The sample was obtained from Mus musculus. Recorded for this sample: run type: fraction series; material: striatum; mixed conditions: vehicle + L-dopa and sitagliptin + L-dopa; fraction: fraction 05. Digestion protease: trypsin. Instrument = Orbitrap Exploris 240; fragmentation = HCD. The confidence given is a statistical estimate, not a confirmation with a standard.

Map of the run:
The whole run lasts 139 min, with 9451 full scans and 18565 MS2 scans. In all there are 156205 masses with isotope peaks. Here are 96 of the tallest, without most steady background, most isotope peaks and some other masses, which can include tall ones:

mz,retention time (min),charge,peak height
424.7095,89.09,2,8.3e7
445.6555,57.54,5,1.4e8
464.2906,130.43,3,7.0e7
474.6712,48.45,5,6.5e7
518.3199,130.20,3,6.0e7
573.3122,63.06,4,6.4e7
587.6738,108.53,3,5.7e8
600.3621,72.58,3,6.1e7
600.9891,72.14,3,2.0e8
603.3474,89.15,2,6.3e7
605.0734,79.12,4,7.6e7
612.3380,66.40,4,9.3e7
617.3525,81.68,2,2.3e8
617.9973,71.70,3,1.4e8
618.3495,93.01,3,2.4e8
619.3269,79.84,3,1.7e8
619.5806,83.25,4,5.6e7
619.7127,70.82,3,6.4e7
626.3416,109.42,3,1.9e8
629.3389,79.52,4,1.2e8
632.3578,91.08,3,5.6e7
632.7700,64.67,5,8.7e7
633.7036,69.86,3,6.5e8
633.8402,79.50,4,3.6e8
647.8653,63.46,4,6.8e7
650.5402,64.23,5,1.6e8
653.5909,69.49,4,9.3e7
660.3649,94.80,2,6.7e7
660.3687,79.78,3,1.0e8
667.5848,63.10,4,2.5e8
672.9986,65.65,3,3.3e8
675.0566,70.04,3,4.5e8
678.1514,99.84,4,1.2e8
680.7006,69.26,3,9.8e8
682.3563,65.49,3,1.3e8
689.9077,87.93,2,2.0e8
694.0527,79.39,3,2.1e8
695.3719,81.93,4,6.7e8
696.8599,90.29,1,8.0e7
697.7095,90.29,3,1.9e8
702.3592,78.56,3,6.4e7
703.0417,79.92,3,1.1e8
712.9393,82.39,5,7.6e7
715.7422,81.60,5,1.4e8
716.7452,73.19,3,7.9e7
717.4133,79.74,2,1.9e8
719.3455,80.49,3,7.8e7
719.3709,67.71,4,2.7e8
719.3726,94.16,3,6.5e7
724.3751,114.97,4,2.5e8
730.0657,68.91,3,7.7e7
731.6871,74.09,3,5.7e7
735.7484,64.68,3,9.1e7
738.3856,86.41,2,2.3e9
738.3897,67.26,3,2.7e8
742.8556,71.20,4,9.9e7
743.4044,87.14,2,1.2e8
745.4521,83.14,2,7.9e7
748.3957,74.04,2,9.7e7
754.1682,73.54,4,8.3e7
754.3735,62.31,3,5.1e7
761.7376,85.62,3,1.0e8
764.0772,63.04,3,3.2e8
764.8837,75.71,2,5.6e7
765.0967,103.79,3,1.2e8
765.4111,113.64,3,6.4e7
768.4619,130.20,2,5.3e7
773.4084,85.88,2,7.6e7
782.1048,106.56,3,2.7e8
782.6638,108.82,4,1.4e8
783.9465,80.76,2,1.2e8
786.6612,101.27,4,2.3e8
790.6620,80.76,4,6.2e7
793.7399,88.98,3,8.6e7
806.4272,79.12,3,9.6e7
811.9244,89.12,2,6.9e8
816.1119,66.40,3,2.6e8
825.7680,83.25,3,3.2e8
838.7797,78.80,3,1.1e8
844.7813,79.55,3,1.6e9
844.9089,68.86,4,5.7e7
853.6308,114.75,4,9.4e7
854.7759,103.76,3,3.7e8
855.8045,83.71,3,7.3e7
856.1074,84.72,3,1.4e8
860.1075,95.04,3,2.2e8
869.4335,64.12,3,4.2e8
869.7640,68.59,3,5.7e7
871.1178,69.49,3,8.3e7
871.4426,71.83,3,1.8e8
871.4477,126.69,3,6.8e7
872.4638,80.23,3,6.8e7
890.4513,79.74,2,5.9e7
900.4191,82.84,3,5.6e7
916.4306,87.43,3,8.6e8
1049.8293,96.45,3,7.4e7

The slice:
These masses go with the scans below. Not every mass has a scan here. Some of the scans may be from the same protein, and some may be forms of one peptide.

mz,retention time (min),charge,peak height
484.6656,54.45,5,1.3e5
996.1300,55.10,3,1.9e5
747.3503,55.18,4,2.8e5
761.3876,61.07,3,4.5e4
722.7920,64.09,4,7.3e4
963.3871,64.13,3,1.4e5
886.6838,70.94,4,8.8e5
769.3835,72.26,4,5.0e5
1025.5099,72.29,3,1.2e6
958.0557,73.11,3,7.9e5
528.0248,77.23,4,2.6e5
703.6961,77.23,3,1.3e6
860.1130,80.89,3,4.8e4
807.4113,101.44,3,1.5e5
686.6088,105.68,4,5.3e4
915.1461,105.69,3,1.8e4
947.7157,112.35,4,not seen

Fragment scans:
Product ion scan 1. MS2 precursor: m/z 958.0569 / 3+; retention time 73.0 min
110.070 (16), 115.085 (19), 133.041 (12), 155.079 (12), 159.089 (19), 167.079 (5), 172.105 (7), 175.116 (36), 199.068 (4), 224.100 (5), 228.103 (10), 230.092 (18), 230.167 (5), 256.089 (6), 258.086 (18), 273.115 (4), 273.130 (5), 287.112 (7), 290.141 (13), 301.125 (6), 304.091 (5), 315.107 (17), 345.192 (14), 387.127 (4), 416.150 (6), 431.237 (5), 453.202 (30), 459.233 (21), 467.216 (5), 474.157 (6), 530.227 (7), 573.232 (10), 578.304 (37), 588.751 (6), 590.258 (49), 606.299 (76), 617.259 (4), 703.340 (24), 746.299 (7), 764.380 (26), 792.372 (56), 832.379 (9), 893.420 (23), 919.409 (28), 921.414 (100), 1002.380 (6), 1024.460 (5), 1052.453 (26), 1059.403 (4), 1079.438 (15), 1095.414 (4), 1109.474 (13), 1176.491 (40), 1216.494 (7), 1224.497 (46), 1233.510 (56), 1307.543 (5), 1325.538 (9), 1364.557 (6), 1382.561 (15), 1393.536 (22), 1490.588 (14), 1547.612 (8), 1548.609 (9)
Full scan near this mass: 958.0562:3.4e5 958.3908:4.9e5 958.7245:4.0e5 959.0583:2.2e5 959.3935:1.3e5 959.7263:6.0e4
Peptide call: [TMT6plex]-DNFWEMGDTGPC[Carbamidomethyl]GPC[Carbamidomethyl]SEIHYDR
Estimated confidence: secure
Assigned peaks:
  110.070 imm(H)
  133.041 imm(C(cam))
  155.079 internal-GP
  159.089 imm(W)
  175.116 y1
  230.092 internal-PC[Carbamidomethyl]-CO
  230.167 cleaved tag
  258.086 internal-PC[Carbamidomethyl]
  273.115 y2-NH3
  273.130 internal-HY-CO
  290.141 y2
  301.125 internal-HY
  304.091 internal-MGD
  315.107 internal-GPC[Carbamidomethyl]
  345.192 b1
  416.150 internal-HYD
  431.237 a2
  453.202 y3
  459.233 b2
  467.216 internal-SEIH
  474.157 internal-PC[Carbamidomethyl]SE
  573.232 y4-NH3
  578.304 a3
  588.751 y9(2+)
  590.258 y4
  606.299 b3
  617.259 y10(2+)
  703.340 y5
  764.380 a4
  792.372 b4
  832.379 y6
  893.420 a5
  919.409 y7
  921.414 b5
  1024.460 a6
  1052.453 b6
  1079.438 y8
  1109.474 b7
  1176.491 y9
  1216.494 y10-NH3
  1224.497 b8
  1233.510 y10
  1307.543 b9-H2O
  1325.538 b9
  1364.557 b10-H2O
  1382.561 b10
  1393.536 y11
  1490.588 y12
  1547.612 y13
  1548.609 y13 M+1

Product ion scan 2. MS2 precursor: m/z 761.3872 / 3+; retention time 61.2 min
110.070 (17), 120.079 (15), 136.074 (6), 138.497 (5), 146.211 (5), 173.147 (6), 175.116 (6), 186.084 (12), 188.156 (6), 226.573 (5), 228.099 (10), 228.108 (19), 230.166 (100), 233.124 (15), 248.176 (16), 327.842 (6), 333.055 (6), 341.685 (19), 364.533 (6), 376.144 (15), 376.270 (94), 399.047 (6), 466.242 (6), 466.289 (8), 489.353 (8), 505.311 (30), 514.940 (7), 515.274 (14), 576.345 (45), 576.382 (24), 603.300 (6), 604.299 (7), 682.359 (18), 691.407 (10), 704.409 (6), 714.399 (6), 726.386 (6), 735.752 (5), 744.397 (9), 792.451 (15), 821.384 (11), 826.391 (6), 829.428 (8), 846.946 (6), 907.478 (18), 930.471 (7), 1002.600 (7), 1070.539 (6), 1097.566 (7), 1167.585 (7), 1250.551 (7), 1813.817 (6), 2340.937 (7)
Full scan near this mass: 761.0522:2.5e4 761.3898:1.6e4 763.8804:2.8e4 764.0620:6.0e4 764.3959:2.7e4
Peptide call: no reliable match

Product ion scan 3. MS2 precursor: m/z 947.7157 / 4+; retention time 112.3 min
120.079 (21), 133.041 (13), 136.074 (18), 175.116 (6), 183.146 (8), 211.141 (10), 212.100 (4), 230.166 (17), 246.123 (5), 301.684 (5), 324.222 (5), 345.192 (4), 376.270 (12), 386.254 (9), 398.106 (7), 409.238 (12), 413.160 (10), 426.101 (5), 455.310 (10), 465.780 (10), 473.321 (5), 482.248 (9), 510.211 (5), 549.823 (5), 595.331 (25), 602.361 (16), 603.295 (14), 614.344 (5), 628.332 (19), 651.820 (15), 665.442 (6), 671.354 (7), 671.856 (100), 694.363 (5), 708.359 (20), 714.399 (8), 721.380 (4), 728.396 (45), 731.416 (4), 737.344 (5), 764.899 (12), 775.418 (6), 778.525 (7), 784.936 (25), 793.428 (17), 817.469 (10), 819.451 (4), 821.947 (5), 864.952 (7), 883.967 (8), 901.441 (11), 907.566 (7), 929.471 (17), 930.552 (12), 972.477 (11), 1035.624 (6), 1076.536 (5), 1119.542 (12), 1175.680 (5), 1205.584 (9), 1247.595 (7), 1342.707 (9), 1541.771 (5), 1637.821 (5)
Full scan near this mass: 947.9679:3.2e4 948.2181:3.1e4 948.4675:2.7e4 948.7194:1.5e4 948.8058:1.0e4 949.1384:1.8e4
Peptide call: [TMT6plex]-DHLPTPGEEPLILMC[Carbamidomethyl]GPPPM[Oxidation]IQFAC[Carbamidomethyl]LPNLER
Estimated confidence: uncertain
Close rivals: [TMT6plex]-DHLPTPGEEPLILM[Oxidation]C[Carbamidomethyl]GPPPMIQFAC[Carbamidomethyl]LPNLER - outside chance
Assigned peaks under the best match:
  120.079 imm(F)
  133.041 imm(C(cam))
  175.116 y1
  183.146 internal-LP-CO
  211.141 internal-LP
  212.100 internal-PN
  230.166 cleaved tag
  324.222 internal-PLI
  345.192 b1
  409.238 internal-LPTP
  413.160 internal-PGEE
  482.248 b2
  510.211 internal-PGEEP
  595.331 b3
  603.295 b9(2+)
  628.332 y5
  651.820 b10(2+)
  708.359 b11(2+)
  764.899 b12(2+)
  775.418 b5-H2O
  793.428 b5
  901.441 y7
  972.477 y8
  1076.536 b8
  1119.542 y9
  1205.584 b9
  1247.595 y10
  1637.821 y14-CH4SO

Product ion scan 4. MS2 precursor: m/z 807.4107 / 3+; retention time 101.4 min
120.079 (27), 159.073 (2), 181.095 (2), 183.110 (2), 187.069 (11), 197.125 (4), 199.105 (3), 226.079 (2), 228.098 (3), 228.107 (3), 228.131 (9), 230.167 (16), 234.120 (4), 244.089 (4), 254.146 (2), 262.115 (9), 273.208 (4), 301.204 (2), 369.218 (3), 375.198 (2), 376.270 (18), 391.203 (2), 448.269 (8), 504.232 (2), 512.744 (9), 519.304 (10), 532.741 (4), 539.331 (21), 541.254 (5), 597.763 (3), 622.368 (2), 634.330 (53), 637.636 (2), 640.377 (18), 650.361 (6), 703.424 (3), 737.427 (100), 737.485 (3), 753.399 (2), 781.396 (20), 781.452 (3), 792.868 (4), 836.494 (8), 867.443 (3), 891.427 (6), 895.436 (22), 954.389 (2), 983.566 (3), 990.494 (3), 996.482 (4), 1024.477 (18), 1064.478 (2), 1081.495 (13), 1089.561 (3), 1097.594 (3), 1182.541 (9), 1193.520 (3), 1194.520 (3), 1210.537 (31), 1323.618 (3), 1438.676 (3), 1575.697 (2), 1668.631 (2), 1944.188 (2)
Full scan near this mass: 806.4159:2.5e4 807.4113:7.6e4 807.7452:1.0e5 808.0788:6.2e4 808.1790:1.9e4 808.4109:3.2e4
Peptide call: [TMT6plex]-AFADFNEGEINFVPTYK[TMT6plex]
Estimated confidence: secure
Assigned peaks:
  120.079 imm(F)
  159.073 internal-AD-CO
  181.095 internal-PT-H2O
  187.069 internal-AD
  197.125 internal-VP
  199.105 internal-PT
  226.079 internal-NE-H2O
  228.131 internal-IN
  230.167 cleaved tag
  234.120 internal-FN-CO
  244.089 internal-NE
  262.115 internal-FN
  273.208 a1
  301.204 b1
  369.218 y4(2+)
  375.198 internal-INF
  376.270 y1
  448.269 b2
  519.304 b3
  539.331 y2
  622.368 y3-H2O
  634.330 b4
  640.377 y3
  737.427 y4
  753.399 a5
  781.396 b5
  836.494 y5
  867.443 a6
  895.436 b6
  983.566 y6
  996.482 a7
  1024.477 b7
  1064.478 b8-NH3
  1081.495 b8
  1097.594 y7
  1182.541 a9
  1193.520 b9-NH3
  1194.520 b9-NH3 M+1
  1210.537 b9
  1323.618 b10

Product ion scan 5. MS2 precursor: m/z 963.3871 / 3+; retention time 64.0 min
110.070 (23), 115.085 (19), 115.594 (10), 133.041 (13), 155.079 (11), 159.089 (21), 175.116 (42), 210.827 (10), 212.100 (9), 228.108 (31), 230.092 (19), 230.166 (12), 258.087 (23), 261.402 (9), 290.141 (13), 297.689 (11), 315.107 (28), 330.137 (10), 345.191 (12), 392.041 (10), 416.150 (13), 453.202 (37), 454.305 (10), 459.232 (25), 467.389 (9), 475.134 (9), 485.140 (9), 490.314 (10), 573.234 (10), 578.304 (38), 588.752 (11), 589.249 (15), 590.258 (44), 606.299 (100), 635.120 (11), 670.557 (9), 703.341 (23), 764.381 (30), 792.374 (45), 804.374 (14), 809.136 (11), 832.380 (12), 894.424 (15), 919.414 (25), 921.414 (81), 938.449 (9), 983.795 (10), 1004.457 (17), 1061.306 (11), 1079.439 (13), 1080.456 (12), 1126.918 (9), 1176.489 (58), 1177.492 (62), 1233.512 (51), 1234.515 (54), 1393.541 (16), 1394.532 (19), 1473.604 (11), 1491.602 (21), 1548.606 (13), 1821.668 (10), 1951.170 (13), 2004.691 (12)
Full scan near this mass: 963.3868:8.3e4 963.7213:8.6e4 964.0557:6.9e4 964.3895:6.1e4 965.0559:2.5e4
Compared with scan 1, this peptide measures about 15.99 Da heavier. Shared peaks include scan 1's y5, y6, y7, y8, y9, y9(2+), y10 and y11.
Peptide call: [TMT6plex]-DNFWEM[Oxidation]GDTGPC[Carbamidomethyl]GPC[Carbamidomethyl]SEIHYDR
Estimated confidence: secure
Assigned peaks:
  110.070 imm(H)
  133.041 imm(C(cam))
  155.079 internal-GP
  159.089 imm(W)
  175.116 y1
  230.092 internal-PC[Carbamidomethyl]-CO
  230.166 cleaved tag
  258.087 internal-PC[Carbamidomethyl]
  290.141 y2
  315.107 internal-GPC[Carbamidomethyl]
  345.191 b1
  416.150 internal-HYD
  453.202 y3
  459.232 b2
  475.134 internal-C[Carbamidomethyl]GPC[Carbamidomethyl]
  573.234 y4-NH3
  578.304 a3
  588.752 y9(2+)
  589.249 y9(2+) M+1
  590.258 y4
  606.299 b3
  703.341 y5
  764.381 a4
  792.374 b4
  832.380 y6
  919.414 y7
  921.414 b5
  1004.457 b6-CH4SO
  1079.439 y8
  1176.489 y9
  1177.492 y9 M+1
  1233.512 y10
  1234.515 y10 M+1
  1393.541 y11

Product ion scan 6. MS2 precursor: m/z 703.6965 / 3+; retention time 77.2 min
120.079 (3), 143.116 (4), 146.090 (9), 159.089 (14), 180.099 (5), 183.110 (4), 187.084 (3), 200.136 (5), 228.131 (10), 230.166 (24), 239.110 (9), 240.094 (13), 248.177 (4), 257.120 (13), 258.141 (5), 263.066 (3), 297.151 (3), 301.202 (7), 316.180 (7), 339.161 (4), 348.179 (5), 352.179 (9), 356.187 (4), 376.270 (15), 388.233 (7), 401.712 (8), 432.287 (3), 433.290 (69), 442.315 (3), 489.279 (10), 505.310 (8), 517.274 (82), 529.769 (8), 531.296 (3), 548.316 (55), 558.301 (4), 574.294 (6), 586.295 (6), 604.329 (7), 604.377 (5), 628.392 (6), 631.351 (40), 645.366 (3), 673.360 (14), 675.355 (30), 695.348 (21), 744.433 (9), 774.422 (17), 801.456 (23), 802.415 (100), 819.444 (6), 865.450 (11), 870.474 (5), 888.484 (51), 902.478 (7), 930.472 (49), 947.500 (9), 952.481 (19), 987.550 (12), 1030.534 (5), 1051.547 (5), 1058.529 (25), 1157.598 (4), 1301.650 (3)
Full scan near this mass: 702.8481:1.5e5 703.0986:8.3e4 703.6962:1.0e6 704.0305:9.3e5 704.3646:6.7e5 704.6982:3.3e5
Peptide call: [TMT6plex]-ASEWVQQVSGLM[Oxidation]DGK[TMT6plex]
Estimated confidence: secure
Assigned peaks:
  159.089 imm(W)
  200.136 internal-VQ-CO
  228.131 internal-VQ
  230.166 cleaved tag
  257.120 internal-QQ
  258.141 internal-SGL
  263.066 internal-M[Oxidation]D
  301.202 b1
  316.180 y4-CH4SO(2+)
  348.179 y4(2+)
  356.187 internal-VQQ
  376.270 y1
  388.233 b2
  433.290 y2
  489.279 a3
  517.274 b3
  548.316 y3
  631.351 y4-CH4SO
  695.348 y4
  744.433 y5-CH4SO
  774.422 a5
  801.456 y6-CH4SO
  802.415 b5
  865.450 y6
  888.484 y7-CH4SO
  902.478 a6
  930.472 b6
  952.481 y7
  987.550 y8-CH4SO
  1030.534 a7
  1051.547 y8
  1058.529 b7
  1157.598 b8
  1301.650 b10

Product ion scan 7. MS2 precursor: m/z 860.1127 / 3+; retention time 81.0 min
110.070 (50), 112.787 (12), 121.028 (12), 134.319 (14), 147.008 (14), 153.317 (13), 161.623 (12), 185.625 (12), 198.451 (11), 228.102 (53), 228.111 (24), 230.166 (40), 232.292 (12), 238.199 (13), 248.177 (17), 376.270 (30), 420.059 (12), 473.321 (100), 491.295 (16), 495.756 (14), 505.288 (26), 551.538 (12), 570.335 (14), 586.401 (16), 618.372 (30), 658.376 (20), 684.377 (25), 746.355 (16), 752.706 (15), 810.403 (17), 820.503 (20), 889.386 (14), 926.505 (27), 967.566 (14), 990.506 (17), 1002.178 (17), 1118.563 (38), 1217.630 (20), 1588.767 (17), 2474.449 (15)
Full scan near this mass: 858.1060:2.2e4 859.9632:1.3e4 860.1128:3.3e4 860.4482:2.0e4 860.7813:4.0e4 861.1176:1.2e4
Peptide call: [TMT6plex]-FQISNNGQVPC[Carbamidomethyl]HFSFIPK[TMT6plex]
Estimated confidence: secure
Assigned peaks:
  110.070 imm(H)
  230.166 cleaved tag
  376.270 y1
  473.321 y2
  505.288 b2
  586.401 y3
  618.372 b3
  820.503 y5
  967.566 y6
  990.506 b7
  1118.563 b8
  1217.630 b9

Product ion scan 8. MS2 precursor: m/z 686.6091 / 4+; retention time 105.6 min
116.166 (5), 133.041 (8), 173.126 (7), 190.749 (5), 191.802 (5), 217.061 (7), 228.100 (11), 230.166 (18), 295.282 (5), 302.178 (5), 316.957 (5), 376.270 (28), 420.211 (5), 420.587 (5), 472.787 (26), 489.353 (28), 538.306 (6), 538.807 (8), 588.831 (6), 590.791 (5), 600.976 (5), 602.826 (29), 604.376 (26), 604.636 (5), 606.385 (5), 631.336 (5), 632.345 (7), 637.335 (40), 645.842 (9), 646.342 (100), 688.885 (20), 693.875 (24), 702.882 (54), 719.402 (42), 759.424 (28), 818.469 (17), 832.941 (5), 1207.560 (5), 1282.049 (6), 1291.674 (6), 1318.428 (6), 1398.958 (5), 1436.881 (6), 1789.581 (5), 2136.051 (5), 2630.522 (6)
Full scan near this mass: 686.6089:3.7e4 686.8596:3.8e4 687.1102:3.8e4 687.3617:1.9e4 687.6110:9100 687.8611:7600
Peptide call: [TMT6plex]-EK[TMT6plex]IDMESLLM[Oxidation]C[Carbamidomethyl]TVDDLK[TMT6plex]
Estimated confidence: secure
Assigned peaks:
  133.041 imm(C(cam))
  230.166 cleaved tag
  376.270 y1
  472.787 b4(2+)
  489.353 y2
  538.306 b5(2+)
  602.826 b6(2+)
  604.376 y3
  637.335 b7-H2O(2+)
  646.342 b7(2+)
  693.875 b8-H2O(2+)
  702.882 b8(2+)
  719.402 y4
  759.424 b9(2+)
  818.469 y5
  832.941 b10(2+)
  1291.674 b7

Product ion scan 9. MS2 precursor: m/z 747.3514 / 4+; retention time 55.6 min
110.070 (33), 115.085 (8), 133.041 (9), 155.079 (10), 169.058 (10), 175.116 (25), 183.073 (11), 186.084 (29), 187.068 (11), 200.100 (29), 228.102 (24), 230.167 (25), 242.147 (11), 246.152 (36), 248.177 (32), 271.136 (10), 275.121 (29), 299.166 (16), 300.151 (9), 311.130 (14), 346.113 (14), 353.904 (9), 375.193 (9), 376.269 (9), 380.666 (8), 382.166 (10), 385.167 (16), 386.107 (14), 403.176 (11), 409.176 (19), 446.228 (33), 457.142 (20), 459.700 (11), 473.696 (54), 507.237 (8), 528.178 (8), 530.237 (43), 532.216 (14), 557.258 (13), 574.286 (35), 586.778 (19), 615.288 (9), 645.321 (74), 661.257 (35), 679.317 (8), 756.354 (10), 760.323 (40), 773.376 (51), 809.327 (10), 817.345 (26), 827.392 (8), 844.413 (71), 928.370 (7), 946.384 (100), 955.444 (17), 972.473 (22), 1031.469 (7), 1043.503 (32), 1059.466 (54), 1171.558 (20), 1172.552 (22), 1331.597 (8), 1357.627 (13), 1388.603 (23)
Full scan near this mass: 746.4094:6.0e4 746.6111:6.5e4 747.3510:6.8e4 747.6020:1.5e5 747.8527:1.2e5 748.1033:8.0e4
Peptide call: HHQEEVGELLGQIQGC[Carbamidomethyl]GAAQAQAQAEAR
Estimated confidence: secure
Assigned peaks:
  110.070 imm(H)
  133.041 imm(C(cam))
  169.058 internal-GE-H2O
  175.116 y1
  186.084 internal-GQ
  187.068 internal-GE
  200.100 internal-AQ
  242.147 internal-QI
  246.152 y2
  271.136 internal-AAQ
  275.121 b2
  299.166 internal-LGQ
  300.151 internal-GEL
  346.113 internal-QGC[Carbamidomethyl]
  375.193 y3
  380.666 b6(2+)
  385.167 b3-H2O
  403.176 b3
  409.176 b7(2+)
  446.228 y4
  473.696 b8(2+)
  530.237 b9(2+)
  532.216 b4
  557.258 y5-NH3
  574.286 y5
  586.778 b10(2+)
  615.288 b11(2+)
  645.321 y6
  661.257 b5
  679.317 b12(2+)
  756.354 y7-NH3
  760.323 b6
  773.376 y7
  817.345 b7
  827.392 y8-NH3
  844.413 y8
  928.370 b8-H2O
  946.384 b8
  955.444 y9-NH3
  972.473 y9
  1031.469 a9
  1043.503 y10
  1059.466 b9
  1171.558 y12
  1172.552 b10
  1331.597 y13
  1357.627 b12
  1388.603 y14

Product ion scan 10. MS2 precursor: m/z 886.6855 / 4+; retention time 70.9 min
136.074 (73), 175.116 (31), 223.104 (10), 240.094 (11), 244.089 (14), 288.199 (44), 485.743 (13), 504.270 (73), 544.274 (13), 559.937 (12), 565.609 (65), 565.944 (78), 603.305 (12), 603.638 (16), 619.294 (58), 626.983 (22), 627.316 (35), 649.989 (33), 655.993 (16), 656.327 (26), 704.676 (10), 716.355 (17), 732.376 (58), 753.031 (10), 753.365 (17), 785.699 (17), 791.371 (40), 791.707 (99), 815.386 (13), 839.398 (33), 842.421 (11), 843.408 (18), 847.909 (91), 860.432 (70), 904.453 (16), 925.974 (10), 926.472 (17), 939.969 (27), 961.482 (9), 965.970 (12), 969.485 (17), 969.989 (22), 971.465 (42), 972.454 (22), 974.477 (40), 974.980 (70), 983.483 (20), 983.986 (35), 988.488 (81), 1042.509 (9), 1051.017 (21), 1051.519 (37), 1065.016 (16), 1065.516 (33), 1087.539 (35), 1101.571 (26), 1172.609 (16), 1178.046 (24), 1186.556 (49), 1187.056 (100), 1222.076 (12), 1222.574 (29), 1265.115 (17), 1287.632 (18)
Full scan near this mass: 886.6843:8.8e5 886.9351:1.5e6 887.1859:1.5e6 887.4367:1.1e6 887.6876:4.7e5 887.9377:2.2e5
Peptide call: [TMT6plex]-QRSELEDRHQADIASYQDAIQQLDSELR
Estimated confidence: secure
Assigned peaks:
  136.074 imm(Y)
  175.116 y1
  244.089 internal-QD
  288.199 y2
  485.743 y8-H2O(2+)
  504.270 y4
  544.274 b7(2+)
  565.609 b12(3+)
  565.944 b12(3+) M+1
  603.305 b13(3+)
  603.638 b13(3+) M+1
  619.294 y5
  626.983 b14(3+)
  627.316 b14(3+) M+1
  655.993 b15(3+)
  656.327 b15(3+) M+1
  732.376 y6
  753.031 b17(3+)
  753.365 b17(3+) M+1
  791.371 b18(3+)
  791.707 b18(3+) M+1
  839.398 b12-NH3(2+)
  842.421 y7-H2O
  843.408 y7-NH3
  847.909 b12(2+)
  860.432 y7
  904.453 b13(2+)
  939.969 b14(2+)
  971.465 y8-NH3
  974.477 b15-H2O(2+)
  974.980 b15-NH3(2+)
  983.483 b15(2+)
  983.986 b15(2+) M+1
  988.488 y8
  1065.016 b16(2+)
  1065.516 b16(2+) M+1
  1087.539 b7
  1101.571 y9
  1172.609 y10
  1178.046 b18-NH3(2+)
  1186.556 b18(2+)
  1187.056 b18(2+) M+1
  1222.076 b19(2+)
  1222.574 b19(2+) M+1
  1287.632 y11

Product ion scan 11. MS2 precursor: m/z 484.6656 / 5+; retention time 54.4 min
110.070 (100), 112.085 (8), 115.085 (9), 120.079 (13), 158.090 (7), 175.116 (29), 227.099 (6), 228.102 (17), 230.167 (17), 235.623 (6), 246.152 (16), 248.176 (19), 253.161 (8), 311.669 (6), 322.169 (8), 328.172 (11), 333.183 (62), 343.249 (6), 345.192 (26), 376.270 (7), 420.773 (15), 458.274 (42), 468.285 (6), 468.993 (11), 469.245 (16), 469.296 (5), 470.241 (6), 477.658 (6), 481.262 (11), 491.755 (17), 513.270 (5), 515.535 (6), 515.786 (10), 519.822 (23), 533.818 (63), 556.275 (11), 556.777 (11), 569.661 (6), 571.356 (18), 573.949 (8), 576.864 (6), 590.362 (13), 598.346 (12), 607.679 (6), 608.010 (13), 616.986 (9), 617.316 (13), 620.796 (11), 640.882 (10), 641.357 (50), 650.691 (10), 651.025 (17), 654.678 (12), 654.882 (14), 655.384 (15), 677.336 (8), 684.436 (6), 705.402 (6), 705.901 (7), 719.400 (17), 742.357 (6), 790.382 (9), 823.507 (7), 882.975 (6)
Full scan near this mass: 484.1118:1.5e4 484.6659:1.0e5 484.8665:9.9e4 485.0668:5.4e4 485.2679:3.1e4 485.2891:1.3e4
Peptide call: [TMT6plex]-DILLRPELEELRNEHSAR
Estimated confidence: secure
Assigned peaks:
  110.070 imm(H)
  112.085 imm(R-NH3)
  158.090 y1-NH3
  175.116 y1
  227.099 internal-PE
  230.167 cleaved tag
  235.623 y4(2+)
  246.152 y2
  328.172 y8(3+)
  333.183 y3
  345.192 b1
  420.773 b5(2+)
  458.274 b2
  469.296 b6(2+)
  470.241 y4
  481.262 precursor-NH3(5+)
  491.755 y8(2+)
  513.270 internal-ELRN
  533.818 b7(2+)
  556.275 y9(2+)
  556.777 y9(2+) M+1
  569.661 b12(3+)
  571.356 b3
  590.362 b8(2+)
  607.679 b13(3+)
  616.986 y15(3+)
  617.316 y15(3+) M+1
  620.796 y10(2+)
  650.691 b14(3+)
  651.025 b14(3+) M+1
  654.678 y16(3+)
  654.882 b9(2+)
  655.384 b9(2+) M+1
  677.336 y11(2+)
  684.436 b4
  719.400 b10(2+)
  790.382 y13(2+)
  823.507 b5-NH3

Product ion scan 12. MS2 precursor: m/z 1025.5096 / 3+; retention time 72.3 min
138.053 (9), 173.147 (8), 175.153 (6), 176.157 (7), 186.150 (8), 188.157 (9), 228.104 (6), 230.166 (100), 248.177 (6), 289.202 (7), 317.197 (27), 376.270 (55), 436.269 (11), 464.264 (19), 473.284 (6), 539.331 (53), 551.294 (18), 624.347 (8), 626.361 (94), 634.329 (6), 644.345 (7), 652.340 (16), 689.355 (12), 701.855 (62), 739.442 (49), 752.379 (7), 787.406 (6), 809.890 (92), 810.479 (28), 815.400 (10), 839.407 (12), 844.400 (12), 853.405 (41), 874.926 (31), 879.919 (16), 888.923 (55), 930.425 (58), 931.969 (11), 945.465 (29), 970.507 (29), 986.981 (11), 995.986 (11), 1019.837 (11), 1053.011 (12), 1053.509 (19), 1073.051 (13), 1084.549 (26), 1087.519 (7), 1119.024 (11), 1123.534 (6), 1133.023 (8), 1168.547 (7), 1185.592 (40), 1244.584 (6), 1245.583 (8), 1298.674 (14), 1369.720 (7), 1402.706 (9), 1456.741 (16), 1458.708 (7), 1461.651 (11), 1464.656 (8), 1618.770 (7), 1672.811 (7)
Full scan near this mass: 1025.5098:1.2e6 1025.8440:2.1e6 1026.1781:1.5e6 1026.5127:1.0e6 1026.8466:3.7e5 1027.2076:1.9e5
Peptide call: [TMT6plex]-SFSTYDK[TMT6plex]DTDSAITNC[Carbamidomethyl]ALSYK[TMT6plex]
Estimated confidence: secure
Assigned peaks:
  230.166 cleaved tag
  289.202 a1
  317.197 b1
  376.270 y1
  436.269 a2
  464.264 b2
  473.284 internal-DK[TMT6plex]
  539.331 y2
  551.294 b3
  624.347 a4
  626.361 y3
  634.329 b4-H2O
  644.345 b7(2+)
  652.340 b4
  689.355 internal-DK[TMT6plex]DT
  701.855 b8(2+)
  739.442 y4
  752.379 b9(2+)
  787.406 a5
  809.890 b10(2+)
  810.479 y5
  815.400 b5
  844.400 b11-H2O(2+)
  853.405 b11(2+)
  879.919 b12-H2O(2+)
  888.923 b12(2+)
  930.425 b6
  945.465 b13(2+)
  970.507 y6
  986.981 b14-H2O(2+)
  995.986 b14(2+)
  1019.837 precursor-NH3(3+)
  1053.011 b15(2+)
  1053.509 b15(2+) M+1
  1073.051 y15(2+)
  1084.549 y7
  1133.023 b16(2+)
  1168.547 b17(2+)
  1185.592 y8
  1298.674 y9
  1369.720 y10
  1402.706 b8
  1456.741 y11
  1618.770 b10
  1672.811 y13

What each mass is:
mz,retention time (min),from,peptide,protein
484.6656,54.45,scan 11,[TMT6plex]-DILLRPELEELRNEHSAR,Cyb5r3
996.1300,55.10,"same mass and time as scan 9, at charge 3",HHQEEVGELLGQIQGC[Carbamidomethyl]GAAQAQAQAEAR,Nefh
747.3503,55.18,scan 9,HHQEEVGELLGQIQGC[Carbamidomethyl]GAAQAQAQAEAR,Nefh
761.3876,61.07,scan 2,no label,-
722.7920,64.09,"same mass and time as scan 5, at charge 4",[TMT6plex]-DNFWEM[Oxidation]GDTGPC[Carbamidomethyl]GPC[Carbamidomethyl]SEIHYDR,Aars1
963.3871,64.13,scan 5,[TMT6plex]-DNFWEM[Oxidation]GDTGPC[Carbamidomethyl]GPC[Carbamidomethyl]SEIHYDR,Aars1
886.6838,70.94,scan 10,[TMT6plex]-QRSELEDRHQADIASYQDAIQQLDSELR,Nefh
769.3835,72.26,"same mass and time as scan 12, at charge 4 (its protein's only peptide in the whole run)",[TMT6plex]-SFSTYDK[TMT6plex]DTDSAITNC[Carbamidomethyl]ALSYK[TMT6plex],Tnc (rests on one peptide)
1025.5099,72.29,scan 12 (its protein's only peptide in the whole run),[TMT6plex]-SFSTYDK[TMT6plex]DTDSAITNC[Carbamidomethyl]ALSYK[TMT6plex],Tnc (rests on one peptide)
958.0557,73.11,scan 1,[TMT6plex]-DNFWEMGDTGPC[Carbamidomethyl]GPC[Carbamidomethyl]SEIHYDR,Aars1
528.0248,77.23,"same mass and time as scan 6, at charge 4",[TMT6plex]-ASEWVQQVSGLM[Oxidation]DGK[TMT6plex],Aars1
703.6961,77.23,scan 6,[TMT6plex]-ASEWVQQVSGLM[Oxidation]DGK[TMT6plex],Aars1
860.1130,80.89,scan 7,[TMT6plex]-FQISNNGQVPC[Carbamidomethyl]HFSFIPK[TMT6plex],Ocrl
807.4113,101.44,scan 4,[TMT6plex]-AFADFNEGEINFVPTYK[TMT6plex],Ocrl
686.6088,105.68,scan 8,[TMT6plex]-EK[TMT6plex]IDMESLLM[Oxidation]C[Carbamidomethyl]TVDDLK[TMT6plex],Sec23ip
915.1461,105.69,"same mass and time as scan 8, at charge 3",[TMT6plex]-EK[TMT6plex]IDMESLLM[Oxidation]C[Carbamidomethyl]TVDDLK[TMT6plex],Sec23ip
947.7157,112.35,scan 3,[TMT6plex]-DHLPTPGEEPLILMC[Carbamidomethyl]GPPPM[Oxidation]IQFAC[Carbamidomethyl]LPNLER (site uncertain),Cyb5r3

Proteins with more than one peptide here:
- Scans 1, 5 and 6: 2 peptides of Alanine--tRNA ligase, cytoplasmic (Aars1, Q8BGQ7). These scans cover residues 173-194 and 916-930 of its 968 residues.
- Scans 3 and 11: 2 peptides of NADH-cytochrome b5 reductase 3 (Cyb5r3, Q9DCN2). These scans cover residues 215-232 and 260-290 of its 301 residues.
- Scans 4 and 7: 2 peptides of Inositol polyphosphate 5-phosphatase OCRL (Ocrl, Q6NVF0). These scans cover residues 461-477 and 586-603 of its 900 residues.
- Scans 9 and 10: 2 peptides of Neurofilament heavy polypeptide (Nefh, P19246). These scans cover residues 231-258 and 343-370 of its 1090 residues.